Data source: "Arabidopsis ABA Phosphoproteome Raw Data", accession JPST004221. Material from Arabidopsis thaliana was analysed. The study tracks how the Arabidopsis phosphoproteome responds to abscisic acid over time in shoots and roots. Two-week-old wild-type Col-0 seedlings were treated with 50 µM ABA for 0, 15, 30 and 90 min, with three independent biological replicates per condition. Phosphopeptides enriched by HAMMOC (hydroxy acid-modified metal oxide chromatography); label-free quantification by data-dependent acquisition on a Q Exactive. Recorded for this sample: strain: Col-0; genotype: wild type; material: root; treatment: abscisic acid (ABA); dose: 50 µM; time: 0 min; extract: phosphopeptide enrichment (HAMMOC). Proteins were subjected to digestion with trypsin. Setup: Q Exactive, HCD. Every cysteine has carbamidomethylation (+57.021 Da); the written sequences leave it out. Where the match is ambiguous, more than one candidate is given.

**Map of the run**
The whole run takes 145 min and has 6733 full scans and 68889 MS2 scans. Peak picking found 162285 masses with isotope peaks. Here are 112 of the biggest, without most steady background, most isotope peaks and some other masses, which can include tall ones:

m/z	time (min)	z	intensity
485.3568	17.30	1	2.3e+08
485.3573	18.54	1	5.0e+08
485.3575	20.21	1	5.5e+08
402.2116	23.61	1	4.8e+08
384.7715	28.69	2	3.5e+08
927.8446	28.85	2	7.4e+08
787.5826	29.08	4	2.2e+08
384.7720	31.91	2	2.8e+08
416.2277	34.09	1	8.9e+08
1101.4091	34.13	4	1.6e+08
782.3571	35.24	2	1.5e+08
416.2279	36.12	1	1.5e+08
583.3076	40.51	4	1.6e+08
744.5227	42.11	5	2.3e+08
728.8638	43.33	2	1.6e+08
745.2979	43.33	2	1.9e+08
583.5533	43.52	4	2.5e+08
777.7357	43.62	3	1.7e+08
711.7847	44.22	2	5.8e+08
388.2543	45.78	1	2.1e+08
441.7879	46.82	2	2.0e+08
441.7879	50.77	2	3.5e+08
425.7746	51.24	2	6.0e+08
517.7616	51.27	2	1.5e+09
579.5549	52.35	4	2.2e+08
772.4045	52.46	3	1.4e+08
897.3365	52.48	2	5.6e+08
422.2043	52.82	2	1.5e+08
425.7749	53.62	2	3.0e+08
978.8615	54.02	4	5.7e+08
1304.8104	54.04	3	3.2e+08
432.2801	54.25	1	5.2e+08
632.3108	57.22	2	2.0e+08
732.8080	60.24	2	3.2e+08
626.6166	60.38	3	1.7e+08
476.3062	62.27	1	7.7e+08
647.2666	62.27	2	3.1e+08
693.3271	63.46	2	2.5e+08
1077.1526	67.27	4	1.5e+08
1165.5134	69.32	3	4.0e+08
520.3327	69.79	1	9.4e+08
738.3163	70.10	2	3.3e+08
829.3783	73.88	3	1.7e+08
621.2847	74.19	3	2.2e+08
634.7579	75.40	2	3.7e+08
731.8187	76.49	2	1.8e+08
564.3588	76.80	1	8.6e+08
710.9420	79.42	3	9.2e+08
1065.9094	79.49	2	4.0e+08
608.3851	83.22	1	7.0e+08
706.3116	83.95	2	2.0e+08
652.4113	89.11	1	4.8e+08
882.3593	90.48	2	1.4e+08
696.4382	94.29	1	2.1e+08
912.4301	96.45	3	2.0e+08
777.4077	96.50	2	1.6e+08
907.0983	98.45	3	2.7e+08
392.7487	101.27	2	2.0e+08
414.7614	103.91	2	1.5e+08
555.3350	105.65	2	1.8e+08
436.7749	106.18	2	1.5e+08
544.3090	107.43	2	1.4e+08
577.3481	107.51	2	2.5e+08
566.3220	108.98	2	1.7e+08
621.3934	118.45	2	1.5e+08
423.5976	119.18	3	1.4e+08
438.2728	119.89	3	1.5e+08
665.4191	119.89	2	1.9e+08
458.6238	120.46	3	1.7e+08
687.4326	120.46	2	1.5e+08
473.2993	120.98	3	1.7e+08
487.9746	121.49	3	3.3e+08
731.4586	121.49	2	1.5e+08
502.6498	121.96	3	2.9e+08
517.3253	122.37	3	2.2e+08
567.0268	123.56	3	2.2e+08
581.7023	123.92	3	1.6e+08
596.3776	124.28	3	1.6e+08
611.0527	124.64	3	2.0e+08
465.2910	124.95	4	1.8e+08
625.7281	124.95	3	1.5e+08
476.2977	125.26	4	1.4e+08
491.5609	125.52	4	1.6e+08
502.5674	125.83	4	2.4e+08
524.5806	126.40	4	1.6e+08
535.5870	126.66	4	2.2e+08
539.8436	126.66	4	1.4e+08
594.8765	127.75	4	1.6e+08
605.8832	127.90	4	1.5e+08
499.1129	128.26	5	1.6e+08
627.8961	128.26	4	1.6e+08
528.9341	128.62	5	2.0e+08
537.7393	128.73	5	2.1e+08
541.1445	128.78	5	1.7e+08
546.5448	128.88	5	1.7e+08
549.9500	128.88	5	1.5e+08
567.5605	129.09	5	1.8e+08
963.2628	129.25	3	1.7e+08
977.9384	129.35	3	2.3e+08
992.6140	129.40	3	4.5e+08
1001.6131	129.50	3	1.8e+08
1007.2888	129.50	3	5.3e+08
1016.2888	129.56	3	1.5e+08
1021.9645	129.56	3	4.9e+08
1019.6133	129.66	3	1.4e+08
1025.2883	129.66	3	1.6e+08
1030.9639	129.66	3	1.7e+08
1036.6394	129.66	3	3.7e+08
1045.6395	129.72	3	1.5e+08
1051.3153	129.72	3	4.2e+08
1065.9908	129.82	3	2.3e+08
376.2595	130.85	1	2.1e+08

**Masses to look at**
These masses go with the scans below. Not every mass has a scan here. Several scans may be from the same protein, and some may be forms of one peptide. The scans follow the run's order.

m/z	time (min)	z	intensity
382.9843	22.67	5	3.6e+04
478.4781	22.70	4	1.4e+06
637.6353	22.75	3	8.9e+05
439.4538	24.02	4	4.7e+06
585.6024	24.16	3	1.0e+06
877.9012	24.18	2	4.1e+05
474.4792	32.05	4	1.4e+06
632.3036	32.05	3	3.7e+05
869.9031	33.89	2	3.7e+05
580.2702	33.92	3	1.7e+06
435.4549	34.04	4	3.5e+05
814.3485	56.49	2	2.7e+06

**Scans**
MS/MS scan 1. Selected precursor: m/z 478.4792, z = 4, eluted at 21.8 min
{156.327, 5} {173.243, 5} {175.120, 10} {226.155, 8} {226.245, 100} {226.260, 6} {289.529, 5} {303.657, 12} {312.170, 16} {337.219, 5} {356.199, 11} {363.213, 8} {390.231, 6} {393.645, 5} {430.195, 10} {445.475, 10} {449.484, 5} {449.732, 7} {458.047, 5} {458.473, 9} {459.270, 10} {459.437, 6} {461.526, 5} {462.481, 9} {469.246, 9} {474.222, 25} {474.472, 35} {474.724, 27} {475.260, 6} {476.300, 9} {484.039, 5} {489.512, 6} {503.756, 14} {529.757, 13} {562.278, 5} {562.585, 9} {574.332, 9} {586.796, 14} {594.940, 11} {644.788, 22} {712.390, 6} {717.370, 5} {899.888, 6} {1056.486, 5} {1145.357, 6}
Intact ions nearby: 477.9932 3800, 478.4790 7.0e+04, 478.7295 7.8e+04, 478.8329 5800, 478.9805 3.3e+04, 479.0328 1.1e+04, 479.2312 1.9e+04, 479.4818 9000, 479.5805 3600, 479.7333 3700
Putative peptide: KPHLM(+15.99)PSS(+79.97)PEHVDGKR
ID confidence: confident, 98%
Source protein: Protein THALLO (THAL, Q8L3P4)
Ions assigned:
474.472,precursor-NH3(4+) isotope
474.724,precursor-NH3(4+) 2nd isotope
474.222,precursor-NH3(4+)
644.788,y11(2+)
312.170,b5(2+)
503.756,y9-H3PO4(2+)
303.657,b5-NH3(2+)
356.199,y6(2+)
594.940,y15(3+)
430.195,y11(3+)
175.120,y1
459.270,b4-NH3
476.300,b4
462.481,precursor-CH4SO(4+)
469.246,y8(2+)
562.585,y14(3+)
574.332,y5
226.155,b2
363.213,b3
475.260,y4

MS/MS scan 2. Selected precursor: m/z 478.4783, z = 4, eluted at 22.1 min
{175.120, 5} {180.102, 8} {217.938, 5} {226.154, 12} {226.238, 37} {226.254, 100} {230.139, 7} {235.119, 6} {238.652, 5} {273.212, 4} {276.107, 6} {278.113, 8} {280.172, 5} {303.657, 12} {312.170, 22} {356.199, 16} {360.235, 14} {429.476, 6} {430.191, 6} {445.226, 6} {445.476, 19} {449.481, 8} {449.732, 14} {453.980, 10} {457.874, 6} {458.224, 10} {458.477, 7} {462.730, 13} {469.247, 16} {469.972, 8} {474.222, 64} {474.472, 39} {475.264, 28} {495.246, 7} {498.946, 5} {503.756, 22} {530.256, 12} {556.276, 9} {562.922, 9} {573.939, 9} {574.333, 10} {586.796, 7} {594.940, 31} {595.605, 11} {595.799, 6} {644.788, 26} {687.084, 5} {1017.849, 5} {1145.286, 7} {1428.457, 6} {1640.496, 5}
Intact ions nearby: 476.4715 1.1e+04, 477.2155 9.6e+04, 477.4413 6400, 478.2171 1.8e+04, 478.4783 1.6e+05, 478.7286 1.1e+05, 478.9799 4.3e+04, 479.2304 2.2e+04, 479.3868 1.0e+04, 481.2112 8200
Same precursor as scan 1 and at about the same time. Shared peaks include that scan's y1, y4, y5, y6(2+), y8(2+), y11(2+), y11(3+) and y15(3+).
Putative peptide: KPHLM(+15.99)PSS(+79.97)PEHVDGKR
ID confidence: confident, 98%
Source protein: Protein THALLO (THAL, Q8L3P4)
Ions assigned:
474.222,precursor-NH3(4+)
474.472,precursor-NH3(4+) isotope
594.940,y15(3+)
475.264,y4
644.788,y11(2+)
312.170,b5(2+)
503.756,y9-H3PO4(2+)
356.199,y6(2+)
469.247,y8(2+)
360.235,y3
226.154,b2
303.657,b5-NH3(2+)
453.980,precursor-H3PO4(4+)
574.333,y5
230.139,b4-NH3(2+)
595.799,y11-H3PO4(2+)
235.119,internal-PH
430.191,y11(3+)
175.120,y1
238.652,b4(2+)

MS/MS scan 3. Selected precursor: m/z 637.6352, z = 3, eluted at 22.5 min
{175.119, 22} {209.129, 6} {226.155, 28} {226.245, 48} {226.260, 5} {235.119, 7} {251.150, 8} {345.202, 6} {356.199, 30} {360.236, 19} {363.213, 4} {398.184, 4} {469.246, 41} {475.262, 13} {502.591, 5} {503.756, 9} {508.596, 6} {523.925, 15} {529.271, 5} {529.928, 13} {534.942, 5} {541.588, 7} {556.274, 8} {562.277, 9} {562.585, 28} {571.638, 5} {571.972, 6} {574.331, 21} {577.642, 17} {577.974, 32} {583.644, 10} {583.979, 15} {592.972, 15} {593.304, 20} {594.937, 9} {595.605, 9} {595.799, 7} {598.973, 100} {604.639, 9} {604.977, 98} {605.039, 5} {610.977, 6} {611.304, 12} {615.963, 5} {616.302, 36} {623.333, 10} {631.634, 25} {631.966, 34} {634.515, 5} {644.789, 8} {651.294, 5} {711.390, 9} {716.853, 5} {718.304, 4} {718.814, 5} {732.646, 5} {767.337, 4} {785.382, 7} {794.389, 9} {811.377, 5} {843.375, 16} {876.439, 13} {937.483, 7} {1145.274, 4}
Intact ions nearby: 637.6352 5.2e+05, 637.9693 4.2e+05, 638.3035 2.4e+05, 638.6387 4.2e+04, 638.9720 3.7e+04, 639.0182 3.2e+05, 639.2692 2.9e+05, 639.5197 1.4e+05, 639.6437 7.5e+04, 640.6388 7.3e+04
Same neutral mass as scan 2, at another charge and at about the same time. The peaks in common include scan 2's y1, y3, y4, y5, y6(2+), y8(2+), y11(2+) and y15(3+).
Putative peptide: KPHLM(+15.99)PSS(+79.97)PEHVDGKR
ID confidence: probable, 95%
Source protein: Protein THALLO (THAL, Q8L3P4)
Ions assigned:
604.977,precursor-H3PO4(3+)
469.246,y8(2+)
616.302,precursor-CH4SO(3+)
631.966,precursor-NH3(3+)
356.199,y6(2+)
562.585,y14(3+)
226.155,b2
631.634,precursor-H2O(3+)
175.119,y1
574.331,y5
360.236,y3
843.375,y14(2+)
475.262,y4
876.439,b8-H3PO4
623.333,b5
794.389,y14-H3PO4(2+)
594.937,y15(3+)
711.390,y6
503.756,y9-H3PO4(2+)
644.789,y11(2+)
251.150,internal-HL
235.119,internal-PH
595.799,y11-H3PO4(2+)
937.483,y8
345.202,b3-H2O
209.129,b2-NH3
811.377,y14-CH4SO(2+)
398.184,internal-HLM(+15.99)
718.304,y12(2+)
363.213,b3
767.337,b13-H2O(2+)

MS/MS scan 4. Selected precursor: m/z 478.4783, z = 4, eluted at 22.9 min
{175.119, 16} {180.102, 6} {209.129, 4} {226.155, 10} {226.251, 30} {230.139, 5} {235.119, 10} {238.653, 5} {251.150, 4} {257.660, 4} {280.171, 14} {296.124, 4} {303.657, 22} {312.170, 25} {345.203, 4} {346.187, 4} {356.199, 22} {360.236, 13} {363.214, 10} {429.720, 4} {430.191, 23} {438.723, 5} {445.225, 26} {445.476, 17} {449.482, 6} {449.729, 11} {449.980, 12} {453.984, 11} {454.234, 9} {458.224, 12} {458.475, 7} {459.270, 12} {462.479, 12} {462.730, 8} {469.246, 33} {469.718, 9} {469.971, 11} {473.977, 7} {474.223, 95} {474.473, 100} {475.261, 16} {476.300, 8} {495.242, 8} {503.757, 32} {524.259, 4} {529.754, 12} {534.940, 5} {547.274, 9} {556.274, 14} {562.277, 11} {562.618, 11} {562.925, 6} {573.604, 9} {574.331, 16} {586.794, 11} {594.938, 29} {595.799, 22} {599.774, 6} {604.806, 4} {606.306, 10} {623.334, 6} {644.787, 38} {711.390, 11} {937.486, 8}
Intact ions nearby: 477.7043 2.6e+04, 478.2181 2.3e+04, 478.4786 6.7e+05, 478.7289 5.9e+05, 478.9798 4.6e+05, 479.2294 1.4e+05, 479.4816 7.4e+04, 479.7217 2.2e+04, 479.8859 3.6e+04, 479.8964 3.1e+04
Same precursor as scan 2. Recurring here: that scan's y3, y4, y5, y6(2+), y8(2+), y11(2+), y11(3+) and y15(3+).
Putative peptide: KPHLM(+15.99)PSS(+79.97)PEHVDGKR
ID confidence: confident, 98%
Source protein: Protein THALLO (THAL, Q8L3P4)
Ions assigned:
474.473,precursor-NH3(4+) isotope
474.223,precursor-NH3(4+)
644.787,y11(2+)
469.246,y8(2+)
503.757,y9-H3PO4(2+)
594.938,y15(3+)
312.170,b5(2+)
430.191,y11(3+)
595.799,y11-H3PO4(2+)
303.657,b5-NH3(2+)
356.199,y6(2+)
175.119,y1
475.261,y4
574.331,y5
360.236,y3
459.270,b4-NH3
462.479,precursor-CH4SO(4+)
453.984,precursor-H3PO4(4+)
711.390,y6
606.306,b5-NH3
235.119,internal-PH
363.214,b3
226.155,b2
454.234,precursor-H3PO4(4+) isotope
547.274,y10-H3PO4(2+)
462.730,precursor-CH4SO(4+) isotope
495.242,internal-PHLM(+15.99)
937.486,y8
476.300,b4
473.977,precursor-H2O(4+)
623.334,b5
230.139,b4-NH3(2+)
438.723,b8-H3PO4(2+)
238.653,b4(2+)
345.203,b3-H2O
346.187,b3-NH3
209.129,b2-NH3
251.150,internal-HL

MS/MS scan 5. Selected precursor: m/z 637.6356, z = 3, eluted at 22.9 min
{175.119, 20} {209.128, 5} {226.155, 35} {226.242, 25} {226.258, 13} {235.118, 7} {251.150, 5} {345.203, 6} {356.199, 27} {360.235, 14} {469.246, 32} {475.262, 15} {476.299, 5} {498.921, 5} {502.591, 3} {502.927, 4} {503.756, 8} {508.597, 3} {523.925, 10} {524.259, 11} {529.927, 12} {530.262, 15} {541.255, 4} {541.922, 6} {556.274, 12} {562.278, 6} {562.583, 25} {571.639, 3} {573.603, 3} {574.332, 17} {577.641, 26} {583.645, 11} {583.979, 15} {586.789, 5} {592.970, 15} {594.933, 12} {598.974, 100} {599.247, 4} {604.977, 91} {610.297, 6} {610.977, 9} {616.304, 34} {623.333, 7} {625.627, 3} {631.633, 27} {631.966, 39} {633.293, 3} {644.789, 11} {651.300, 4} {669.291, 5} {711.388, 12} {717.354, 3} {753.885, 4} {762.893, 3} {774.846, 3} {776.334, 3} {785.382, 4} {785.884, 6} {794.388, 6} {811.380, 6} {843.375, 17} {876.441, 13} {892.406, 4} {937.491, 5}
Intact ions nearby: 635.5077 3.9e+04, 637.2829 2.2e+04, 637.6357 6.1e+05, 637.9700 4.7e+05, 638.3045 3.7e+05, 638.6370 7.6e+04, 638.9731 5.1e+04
Same neutral mass as scan 2, at another charge. Recurring here: that scan's y1, y3, y4, y5, y6(2+), y8(2+), y11(2+) and y15(3+).
Putative peptide: KPHLM(+15.99)PSS(+79.97)PEHVDGKR
ID confidence: probable, 95%
Source protein: Protein THALLO (THAL, Q8L3P4)
Ions assigned:
604.977,precursor-H3PO4(3+)
631.966,precursor-NH3(3+)
226.155,b2
616.304,precursor-CH4SO(3+)
469.246,y8(2+)
631.633,precursor-H2O(3+)
356.199,y6(2+)
562.583,y14(3+)
175.119,y1
574.332,y5
843.375,y14(2+)
475.262,y4
360.235,y3
876.441,b8-H3PO4
711.388,y6
594.933,y15(3+)
644.789,y11(2+)
503.756,y9-H3PO4(2+)
623.333,b5
235.118,internal-PH
794.388,y14-H3PO4(2+)
811.380,y14-CH4SO(2+)
345.203,b3-H2O
669.291,b11(2+)
937.491,y8
476.299,b4
251.150,internal-HL
209.128,b2-NH3
774.846,y13(2+)
776.334,b13(2+)

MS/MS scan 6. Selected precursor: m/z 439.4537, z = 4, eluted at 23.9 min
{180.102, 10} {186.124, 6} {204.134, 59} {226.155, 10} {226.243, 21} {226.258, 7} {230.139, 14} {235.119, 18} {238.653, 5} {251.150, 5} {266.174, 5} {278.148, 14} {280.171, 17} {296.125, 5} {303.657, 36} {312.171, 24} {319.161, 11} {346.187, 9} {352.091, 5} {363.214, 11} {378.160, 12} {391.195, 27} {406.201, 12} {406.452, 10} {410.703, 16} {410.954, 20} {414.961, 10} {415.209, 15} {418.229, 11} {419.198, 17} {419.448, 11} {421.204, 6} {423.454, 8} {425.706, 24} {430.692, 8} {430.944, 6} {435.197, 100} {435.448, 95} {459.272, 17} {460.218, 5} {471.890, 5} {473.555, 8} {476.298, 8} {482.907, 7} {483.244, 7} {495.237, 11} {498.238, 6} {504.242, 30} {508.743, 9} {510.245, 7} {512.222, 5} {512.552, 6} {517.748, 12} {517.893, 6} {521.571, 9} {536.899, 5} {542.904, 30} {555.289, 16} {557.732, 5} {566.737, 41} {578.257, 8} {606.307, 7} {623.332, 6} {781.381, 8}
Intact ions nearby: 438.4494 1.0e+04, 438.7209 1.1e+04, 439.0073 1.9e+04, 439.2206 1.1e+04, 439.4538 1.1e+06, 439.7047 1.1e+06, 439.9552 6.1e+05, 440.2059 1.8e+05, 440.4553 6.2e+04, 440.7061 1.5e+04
Against scan 3, the neutral mass is about 156.10 Da lighter. Recurring here: scan 3's b2, b3 and b5. Moved by the same mass, divided by the ion's charge: scan 3's y3 to 204.134 (y2 here), y4 to 319.161 (y3 here), y5 to 418.229 (y4 here), y6 to 555.289 (y5 here), y6(2+) to 278.148 (y5(2+) here).
Putative peptide: KPHLM(+15.99)PSS(+79.97)PEHVDGK
ID confidence: confident, 98%
Source protein: Protein THALLO (THAL, Q8L3P4)
Ions assigned:
435.197,precursor-NH3(4+)
435.448,precursor-NH3(4+) isotope
204.134,y2
566.737,y10(2+)
303.657,b5-NH3(2+)
542.904,y14(3+)
391.195,y7(2+)
425.706,y8-H3PO4(2+)
312.171,b5(2+)
235.119,internal-PH
459.272,b4-NH3
555.289,y5
415.209,precursor-H3PO4(4+) isotope
278.148,y5(2+)
230.139,b4-NH3(2+)
378.160,y10(3+)
517.748,y10-H3PO4(2+)
495.237,internal-PHLM(+15.99)
319.161,y3
363.214,b3
418.229,y4
226.155,b2
414.961,precursor-H3PO4(4+)
346.187,b3-NH3
781.381,y7
423.454,precursor-CH4SO(4+)
578.257,internal-PEHVD
476.298,b4
606.307,b5-NH3
186.124,y2-H2O
623.332,b5
517.893,b13(3+)
238.653,b4(2+)
557.732,y10-H2O(2+)
251.150,internal-HL
352.091,internal-PSS(+79.97)
536.899,b14(3+)

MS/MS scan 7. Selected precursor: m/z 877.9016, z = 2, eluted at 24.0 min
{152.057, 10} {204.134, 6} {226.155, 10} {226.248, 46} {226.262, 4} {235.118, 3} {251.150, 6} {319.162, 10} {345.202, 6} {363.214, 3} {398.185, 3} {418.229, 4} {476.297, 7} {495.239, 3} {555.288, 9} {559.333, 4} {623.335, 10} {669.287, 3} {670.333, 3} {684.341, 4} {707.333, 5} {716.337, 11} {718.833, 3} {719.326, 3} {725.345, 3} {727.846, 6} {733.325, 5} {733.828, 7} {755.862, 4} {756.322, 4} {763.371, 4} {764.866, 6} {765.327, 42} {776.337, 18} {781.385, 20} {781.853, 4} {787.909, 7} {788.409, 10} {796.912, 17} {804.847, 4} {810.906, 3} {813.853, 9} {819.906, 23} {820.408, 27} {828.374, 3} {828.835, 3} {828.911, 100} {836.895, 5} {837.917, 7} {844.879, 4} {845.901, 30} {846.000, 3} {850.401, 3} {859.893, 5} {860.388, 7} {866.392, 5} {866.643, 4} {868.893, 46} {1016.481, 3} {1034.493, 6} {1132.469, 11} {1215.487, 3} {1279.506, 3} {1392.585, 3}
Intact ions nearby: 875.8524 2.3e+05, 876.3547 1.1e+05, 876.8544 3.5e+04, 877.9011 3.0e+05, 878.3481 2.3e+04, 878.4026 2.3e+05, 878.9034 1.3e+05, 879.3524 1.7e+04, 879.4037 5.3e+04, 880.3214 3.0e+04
Same neutral mass as scan 6, at another charge and at about the same time. Recurring here: scan 6's b3, b4, b5, y2, y3, y4, y5 and y7.
Putative peptide: KPHLM(+15.99)PSS(+79.97)PEHVDGK
ID confidence: probable, 85%
Other possibilities: KPHLM(+15.99)PS(+79.97)SPEHVDGK - unlikely, 10%
The doubt is over which residue is modified.
Source protein: Protein THALLO (THAL, Q8L3P4)
Ions assigned for the first candidate:
828.911,precursor-H3PO4(2+)
868.893,precursor-H2O(2+)
765.327,y13(2+)
845.901,precursor-CH4SO(2+)
781.385,y7
776.337,b13(2+)
1132.469,y10
716.337,y13-H3PO4(2+)
319.162,y3
226.155,b2
623.335,b5
813.853,y14(2+)
555.288,y5
733.828,y13-CH4SO(2+) isotope
476.297,b4
764.866,y14-H3PO4(2+)
251.150,internal-HL
204.134,y2
1034.493,y10-H3PO4
345.202,b3-H2O
733.325,y13-CH4SO(2+)
418.229,y4
755.862,b14-H3PO4(2+)
763.371,y7-H2O
804.847,b14(2+)
559.333,b5-CH4SO
756.322,y13-H2O(2+)
781.853,y14-CH4SO(2+)
363.214,b3
669.287,b11(2+)
1392.585,y12
495.239,internal-PHLM(+15.99)
398.185,internal-HLM(+15.99)
1279.506,y11
235.118,internal-PH
850.401,y8-H3PO4

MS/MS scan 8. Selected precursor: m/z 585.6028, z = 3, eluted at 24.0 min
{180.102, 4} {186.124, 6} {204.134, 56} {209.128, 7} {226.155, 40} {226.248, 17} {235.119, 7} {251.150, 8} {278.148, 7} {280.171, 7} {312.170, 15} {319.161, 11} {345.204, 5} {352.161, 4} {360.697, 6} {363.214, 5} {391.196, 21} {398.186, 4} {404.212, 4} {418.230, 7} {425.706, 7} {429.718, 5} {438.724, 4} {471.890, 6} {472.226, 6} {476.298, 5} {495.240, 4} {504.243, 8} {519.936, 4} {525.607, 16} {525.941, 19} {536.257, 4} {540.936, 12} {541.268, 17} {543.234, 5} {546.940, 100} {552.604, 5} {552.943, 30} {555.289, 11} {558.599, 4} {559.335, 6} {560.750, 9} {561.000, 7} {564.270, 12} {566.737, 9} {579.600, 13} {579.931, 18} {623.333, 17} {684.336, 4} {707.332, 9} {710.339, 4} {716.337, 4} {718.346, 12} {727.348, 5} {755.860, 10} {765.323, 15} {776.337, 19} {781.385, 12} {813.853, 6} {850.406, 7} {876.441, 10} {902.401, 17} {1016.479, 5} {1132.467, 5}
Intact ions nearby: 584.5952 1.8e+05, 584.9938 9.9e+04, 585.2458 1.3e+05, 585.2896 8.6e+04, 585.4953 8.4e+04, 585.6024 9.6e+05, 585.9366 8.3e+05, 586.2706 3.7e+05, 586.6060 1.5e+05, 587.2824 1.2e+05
Same neutral mass as scan 6, at another charge and at about the same time. Shared peaks include that scan's y2, y3, y4, y5, y5(2+), y7, y7(2+) and y10(2+).
Putative peptide: KPHLM(+15.99)PSS(+79.97)PEHVDGK
ID confidence: confident, 98%
Source protein: Protein THALLO (THAL, Q8L3P4)
Ions assigned:
204.134,y2
226.155,b2
552.943,precursor-H3PO4(3+)
391.196,y7(2+)
776.337,b13(2+)
579.931,precursor-NH3(3+)
623.333,b5
312.170,b5(2+)
765.323,y13(2+)
579.600,precursor-H2O(3+)
564.270,precursor-CH4SO(3+)
781.385,y7
319.161,y3
555.289,y5
876.441,b8-H3PO4
755.860,b14-H3PO4(2+)
566.737,y10(2+)
251.150,internal-HL
418.230,y4
235.119,internal-PH
850.406,y8-H3PO4
425.706,y8-H3PO4(2+)
278.148,y5(2+)
209.128,b2-NH3
813.853,y14(2+)
360.697,b6(2+)
186.124,y2-H2O
559.335,b5-CH4SO
476.298,b4
345.204,b3-H2O
727.348,b13-H3PO4(2+)
1132.467,y10
363.214,b3
438.724,b8-H3PO4(2+)
716.337,y13-H3PO4(2+)
495.240,internal-PHLM(+15.99)
352.161,internal-HVD
684.336,y6
404.212,b7(2+)
398.186,internal-HLM(+15.99)

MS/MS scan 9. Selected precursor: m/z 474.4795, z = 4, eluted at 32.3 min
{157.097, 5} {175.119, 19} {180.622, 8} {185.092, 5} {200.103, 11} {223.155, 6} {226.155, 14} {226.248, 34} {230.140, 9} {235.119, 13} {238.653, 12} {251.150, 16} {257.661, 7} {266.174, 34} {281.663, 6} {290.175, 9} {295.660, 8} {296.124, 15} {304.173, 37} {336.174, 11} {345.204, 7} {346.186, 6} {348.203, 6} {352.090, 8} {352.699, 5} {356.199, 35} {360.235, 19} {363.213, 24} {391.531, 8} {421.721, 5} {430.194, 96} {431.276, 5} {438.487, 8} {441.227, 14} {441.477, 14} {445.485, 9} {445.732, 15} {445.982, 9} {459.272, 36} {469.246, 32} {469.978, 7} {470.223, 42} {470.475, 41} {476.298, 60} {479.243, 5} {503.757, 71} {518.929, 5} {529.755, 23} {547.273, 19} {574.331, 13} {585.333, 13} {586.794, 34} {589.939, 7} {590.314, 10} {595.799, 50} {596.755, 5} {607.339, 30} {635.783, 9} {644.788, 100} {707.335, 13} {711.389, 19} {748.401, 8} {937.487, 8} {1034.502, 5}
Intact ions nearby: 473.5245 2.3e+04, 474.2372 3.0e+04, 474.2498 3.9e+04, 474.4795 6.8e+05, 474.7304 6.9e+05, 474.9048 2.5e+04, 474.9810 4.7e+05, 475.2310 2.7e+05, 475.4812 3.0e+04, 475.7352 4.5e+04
Relative to scan 3, the neutral mass is about 15.99 Da lighter. The peaks in common include that scan's y1, y3, y5, y6, y6(2+), y8, y8(2+) and y11(2+). Shifted by that mass: scan 3's b5 to 607.339.
Putative peptide: KPHLMPSS(+79.97)PEHVDGKR
ID confidence: confident, 98%
Source protein: Protein THALLO (THAL, Q8L3P4)
Ions assigned:
644.788,y11(2+)
430.194,y11(3+)
503.757,y9-H3PO4(2+)
476.298,b4
595.799,y11-H3PO4(2+)
470.223,precursor-NH3(4+)
470.475,precursor-NH3(4+) isotope
304.173,b5(2+)
459.272,b4-NH3
356.199,y6(2+)
469.246,y8(2+)
607.339,b5
363.213,b3
547.273,y10-H3PO4(2+)
711.389,y6
360.235,y3
175.119,y1
251.150,internal-HL
226.155,b2
574.331,y5
235.119,internal-PH
238.653,b4(2+)
590.314,b5-NH3
635.783,y11-H2O(2+)
230.140,b4-NH3(2+)
180.622,y3(2+)
937.487,y8
352.090,internal-PSS(+79.97)
295.660,b5-NH3(2+)
345.204,b3-H2O
469.978,precursor-H2O(4+)
223.155,internal-HL-CO
348.203,internal-PHL
346.186,b3-NH3
479.243,internal-PHLM
157.097,internal-PS-CO
185.092,internal-PS
352.699,b6(2+)

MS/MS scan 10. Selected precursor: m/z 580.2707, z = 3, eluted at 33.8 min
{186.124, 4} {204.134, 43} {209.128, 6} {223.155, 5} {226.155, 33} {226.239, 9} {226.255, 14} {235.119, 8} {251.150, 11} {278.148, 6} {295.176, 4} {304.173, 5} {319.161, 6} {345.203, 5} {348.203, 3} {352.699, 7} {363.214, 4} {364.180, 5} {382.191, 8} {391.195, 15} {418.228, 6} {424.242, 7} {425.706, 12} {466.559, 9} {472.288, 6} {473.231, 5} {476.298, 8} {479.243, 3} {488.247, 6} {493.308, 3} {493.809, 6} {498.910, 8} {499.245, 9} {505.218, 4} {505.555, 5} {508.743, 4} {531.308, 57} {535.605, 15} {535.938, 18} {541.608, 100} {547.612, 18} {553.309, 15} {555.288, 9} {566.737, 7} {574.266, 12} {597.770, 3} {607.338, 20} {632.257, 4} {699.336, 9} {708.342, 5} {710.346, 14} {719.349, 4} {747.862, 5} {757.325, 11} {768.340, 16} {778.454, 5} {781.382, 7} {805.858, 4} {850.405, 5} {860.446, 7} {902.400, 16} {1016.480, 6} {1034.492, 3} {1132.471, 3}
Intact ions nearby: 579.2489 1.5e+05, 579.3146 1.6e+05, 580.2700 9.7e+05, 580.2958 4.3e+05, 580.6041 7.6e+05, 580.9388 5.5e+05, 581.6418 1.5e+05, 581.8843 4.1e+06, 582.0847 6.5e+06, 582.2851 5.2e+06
Against scan 6, this peptide measures about 16.00 Da lighter. Recurring here: scan 6's y2, y3, y4, y5, y5(2+), y7, y7(2+) and y10(2+). Shifted by that mass, divided by the ion's charge: that scan's b5 to 607.338, b5(2+) to 304.173.
Putative peptide: KPHLMPSS(+79.97)PEHVDGK
ID confidence: probable, 95%
Source protein: Protein THALLO (THAL, Q8L3P4)
Ions assigned:
204.134,y2
226.155,b2
607.338,b5
547.612,precursor-H3PO4(3+)
768.340,b13(2+)
391.195,y7(2+)
574.266,precursor-H2O(3+)
425.706,y8-H3PO4(2+)
251.150,internal-HL
757.325,y13(2+)
555.288,y5
476.298,b4
235.119,internal-PH
382.191,y7-H2O(2+)
781.382,y7
860.446,b8-H3PO4
352.699,b6(2+)
566.737,y10(2+)
278.148,y5(2+)
209.128,b2-NH3
418.228,y4
319.161,y3
747.862,b14-H3PO4(2+)
345.203,b3-H2O
850.405,y8-H3PO4
505.555,y13(3+) isotope
304.173,b5(2+)
223.155,internal-HL-CO
708.342,y13-H3PO4(2+)
186.124,y2-H2O
505.218,y13(3+)
363.214,b3
632.257,y11(2+)
805.858,y14(2+)
719.349,b13-H3PO4(2+)
479.243,internal-PHLM
348.203,internal-PHL
1034.492,y10-H3PO4
1132.471,y10

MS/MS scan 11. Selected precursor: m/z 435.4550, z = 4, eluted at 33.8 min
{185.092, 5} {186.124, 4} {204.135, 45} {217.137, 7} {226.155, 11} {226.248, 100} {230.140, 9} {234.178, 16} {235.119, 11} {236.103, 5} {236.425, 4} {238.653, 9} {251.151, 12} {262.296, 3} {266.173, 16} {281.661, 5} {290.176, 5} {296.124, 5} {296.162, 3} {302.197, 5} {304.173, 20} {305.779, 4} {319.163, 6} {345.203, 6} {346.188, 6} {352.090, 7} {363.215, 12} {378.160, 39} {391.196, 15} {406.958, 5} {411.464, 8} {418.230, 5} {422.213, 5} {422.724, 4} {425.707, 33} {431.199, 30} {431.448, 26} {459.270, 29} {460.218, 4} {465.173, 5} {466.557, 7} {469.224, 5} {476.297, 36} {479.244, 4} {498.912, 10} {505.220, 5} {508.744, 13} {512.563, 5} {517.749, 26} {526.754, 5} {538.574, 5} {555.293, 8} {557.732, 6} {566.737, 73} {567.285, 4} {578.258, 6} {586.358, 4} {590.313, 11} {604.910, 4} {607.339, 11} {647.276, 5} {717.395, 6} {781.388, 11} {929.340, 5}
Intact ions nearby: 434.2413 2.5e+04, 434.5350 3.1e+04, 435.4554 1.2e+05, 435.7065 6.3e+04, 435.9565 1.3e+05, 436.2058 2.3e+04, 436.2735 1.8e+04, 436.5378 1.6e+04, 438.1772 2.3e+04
Same neutral mass as scan 10, in a different charge state and at about the same time. Recurring here: scan 10's y2, y3, y4, y5, y7, y7(2+), y10(2+) and y13(3+).
Putative peptide: KPHLMPSS(+79.97)PEHVDGK
ID confidence: confident, 98%
Source protein: Protein THALLO (THAL, Q8L3P4)
Ions assigned:
566.737,y10(2+)
204.135,y2
378.160,y10(3+)
476.297,b4
425.707,y8-H3PO4(2+)
431.199,precursor-NH3(4+)
459.270,b4-NH3
517.749,y10-H3PO4(2+)
431.448,precursor-NH3(4+) isotope
304.173,b5(2+)
391.196,y7(2+)
363.215,b3
251.151,internal-HL
781.388,y7
607.339,b5
590.313,b5-NH3
235.119,internal-PH
226.155,b2
230.140,b4-NH3(2+)
238.653,b4(2+)
555.293,y5
352.090,internal-PSS(+79.97)
345.203,b3-H2O
578.258,internal-PEHVD
346.188,b3-NH3
557.732,y10-H2O(2+)
319.163,y3
185.092,internal-PS
512.563,b13(3+)
505.220,y13(3+)
469.224,y9-H3PO4(2+)
418.230,y4
186.124,y2-H2O
479.244,internal-PHLM

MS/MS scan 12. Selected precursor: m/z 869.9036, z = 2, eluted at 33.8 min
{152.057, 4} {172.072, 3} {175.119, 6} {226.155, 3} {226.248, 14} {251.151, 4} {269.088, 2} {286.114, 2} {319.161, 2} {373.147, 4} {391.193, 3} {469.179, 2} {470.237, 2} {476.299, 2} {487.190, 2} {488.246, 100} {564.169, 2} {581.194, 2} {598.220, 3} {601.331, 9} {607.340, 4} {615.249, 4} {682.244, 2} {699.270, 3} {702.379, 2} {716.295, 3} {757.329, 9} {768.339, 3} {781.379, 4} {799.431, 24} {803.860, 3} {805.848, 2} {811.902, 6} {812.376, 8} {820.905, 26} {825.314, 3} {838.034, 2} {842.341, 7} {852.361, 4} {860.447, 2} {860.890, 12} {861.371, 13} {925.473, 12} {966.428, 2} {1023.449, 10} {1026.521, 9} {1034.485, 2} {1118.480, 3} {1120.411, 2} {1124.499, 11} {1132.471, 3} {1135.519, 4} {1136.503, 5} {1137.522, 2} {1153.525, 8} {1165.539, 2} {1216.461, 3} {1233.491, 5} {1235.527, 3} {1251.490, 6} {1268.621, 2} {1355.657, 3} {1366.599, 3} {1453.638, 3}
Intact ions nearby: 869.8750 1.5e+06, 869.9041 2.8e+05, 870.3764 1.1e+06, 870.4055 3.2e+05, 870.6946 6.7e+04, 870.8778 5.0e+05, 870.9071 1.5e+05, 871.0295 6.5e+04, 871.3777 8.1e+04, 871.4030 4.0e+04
Same neutral mass as scan 11, in a different charge state and at about the same time. Recurring here: scan 11's b2, b4, b5, y3, y7 and y7(2+).
Putative peptide: KPHLMPSS(+79.97)PEHVDGK
ID confidence: likely, 75%
Other possibilities: KPHLMPS(+79.97)SPEHVDGK - unlikely, 20%
The doubt is over which residue is modified.
Source protein: Protein THALLO (THAL, Q8L3P4)
Ions assigned for the first candidate:
820.905,precursor-H3PO4(2+)
860.890,precursor-H2O(2+)
757.329,y13(2+)
607.340,b5
781.379,y7
768.339,b13(2+)
391.193,y7(2+)
226.155,b2
1132.471,y10
805.848,y14(2+)
1034.485,y10-H3PO4
319.161,y3
860.447,b8-H3PO4
476.299,b4
1165.539,y11-H3PO4

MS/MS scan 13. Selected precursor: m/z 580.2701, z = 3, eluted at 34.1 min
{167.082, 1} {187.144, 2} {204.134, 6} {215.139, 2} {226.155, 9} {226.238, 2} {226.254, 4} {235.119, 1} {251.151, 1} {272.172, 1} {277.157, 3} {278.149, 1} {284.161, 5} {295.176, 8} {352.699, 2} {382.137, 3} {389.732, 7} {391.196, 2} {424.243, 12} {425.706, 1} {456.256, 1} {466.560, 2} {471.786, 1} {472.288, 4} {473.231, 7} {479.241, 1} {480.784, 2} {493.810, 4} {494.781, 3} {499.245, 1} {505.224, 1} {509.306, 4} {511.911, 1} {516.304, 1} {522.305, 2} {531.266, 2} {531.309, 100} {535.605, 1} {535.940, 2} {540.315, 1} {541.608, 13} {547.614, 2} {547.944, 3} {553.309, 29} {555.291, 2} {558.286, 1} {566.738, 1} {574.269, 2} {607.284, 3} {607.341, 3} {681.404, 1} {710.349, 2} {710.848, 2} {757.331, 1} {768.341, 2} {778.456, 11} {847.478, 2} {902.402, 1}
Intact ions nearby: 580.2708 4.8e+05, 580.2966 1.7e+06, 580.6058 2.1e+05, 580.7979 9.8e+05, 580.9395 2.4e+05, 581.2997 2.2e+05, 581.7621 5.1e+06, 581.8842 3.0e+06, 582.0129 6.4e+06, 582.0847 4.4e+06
The same precursor as scan 10 and at about the same time. Shared peaks include scan 10's b13(2+), y2, y5, y5(2+), y7(2+), y10(2+), y13(2+) and y13(3+).
Putative peptide: KPHLMPSS(+79.97)PEHVDGK
ID confidence: probable, 85%
Other possibilities: KPHLMPS(+79.97)SPEHVDGK - unlikely, 5%
The doubt is over which residue is modified.
Source protein: Protein THALLO (THAL, Q8L3P4)
Ions assigned for the first candidate:
226.155,b2
204.134,y2
547.944,precursor-H3PO4(3+) isotope
607.341,b5
547.614,precursor-H3PO4(3+)
391.196,y7(2+)
768.341,b13(2+)
574.269,precursor-H2O(3+)
352.699,b6(2+)
555.291,y5
757.331,y13(2+)
425.706,y8-H3PO4(2+)
278.149,y5(2+)
566.738,y10(2+)
505.224,y13(3+)

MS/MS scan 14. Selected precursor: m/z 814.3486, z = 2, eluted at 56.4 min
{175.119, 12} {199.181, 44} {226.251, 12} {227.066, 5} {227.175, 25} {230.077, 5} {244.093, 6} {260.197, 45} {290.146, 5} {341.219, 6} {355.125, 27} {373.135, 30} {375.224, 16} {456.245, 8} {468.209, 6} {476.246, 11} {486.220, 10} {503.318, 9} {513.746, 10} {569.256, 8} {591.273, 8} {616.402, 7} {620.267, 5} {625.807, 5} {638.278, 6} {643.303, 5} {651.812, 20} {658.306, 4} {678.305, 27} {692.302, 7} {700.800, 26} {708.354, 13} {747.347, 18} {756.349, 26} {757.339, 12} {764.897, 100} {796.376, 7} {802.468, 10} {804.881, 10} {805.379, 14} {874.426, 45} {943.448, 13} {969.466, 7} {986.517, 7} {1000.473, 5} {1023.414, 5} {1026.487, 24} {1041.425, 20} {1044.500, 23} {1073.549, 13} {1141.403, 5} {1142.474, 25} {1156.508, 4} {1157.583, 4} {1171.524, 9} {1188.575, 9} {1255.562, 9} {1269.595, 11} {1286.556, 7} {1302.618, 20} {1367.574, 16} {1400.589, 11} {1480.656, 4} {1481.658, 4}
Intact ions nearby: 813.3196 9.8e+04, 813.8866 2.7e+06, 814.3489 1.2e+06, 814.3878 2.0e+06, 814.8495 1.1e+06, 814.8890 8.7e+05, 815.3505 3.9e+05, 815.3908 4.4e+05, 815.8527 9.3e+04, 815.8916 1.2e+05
Putative peptide: EDQLTS(+79.97)PVSDSVDR
ID confidence: confident, 99%
Source protein: Protein THALLO (THAL, Q8L3P4)
Ions assigned:
874.426,y8
373.135,b3
355.125,b3-H2O
678.305,y6
1142.474,y10
1044.500,y10-H3PO4
1041.425,y9
943.448,y9-H3PO4
175.119,y1
476.246,y4
486.220,b4
1255.562,y11
569.256,b5-H2O
591.273,y5
468.209,b4-H2O
227.066,b2-H2O
290.146,y2
1023.414,y9-H2O
1157.583,y11-H3PO4

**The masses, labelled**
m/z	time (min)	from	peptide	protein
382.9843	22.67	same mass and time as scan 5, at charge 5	KPHLM(+15.99)PSS(+79.97)PEHVDGKR	THAL
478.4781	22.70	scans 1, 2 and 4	KPHLM(+15.99)PSS(+79.97)PEHVDGKR	THAL
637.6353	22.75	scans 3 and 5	KPHLM(+15.99)PSS(+79.97)PEHVDGKR	THAL
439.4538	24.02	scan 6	KPHLM(+15.99)PSS(+79.97)PEHVDGK	THAL
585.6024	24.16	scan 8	KPHLM(+15.99)PSS(+79.97)PEHVDGK	THAL
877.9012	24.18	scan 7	KPHLM(+15.99)PSS(+79.97)PEHVDGK (site uncertain)	THAL
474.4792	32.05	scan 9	KPHLMPSS(+79.97)PEHVDGKR	THAL
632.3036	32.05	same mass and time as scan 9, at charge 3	KPHLMPSS(+79.97)PEHVDGKR	THAL
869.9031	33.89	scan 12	KPHLMPSS(+79.97)PEHVDGK (site uncertain)	THAL
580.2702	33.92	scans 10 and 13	KPHLMPSS(+79.97)PEHVDGK	THAL
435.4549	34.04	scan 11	KPHLMPSS(+79.97)PEHVDGK	THAL
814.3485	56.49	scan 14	EDQLTS(+79.97)PVSDSVDR	THAL

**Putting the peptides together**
- Scans 1, 2, 3, 4, 5, 6, 7, 8, 9, 10, 11, 12, 13 and 14: 3 peptides of Protein THALLO (THAL, Q8L3P4). These scans cover residues 354-367 and 570-585 of its 654 residues.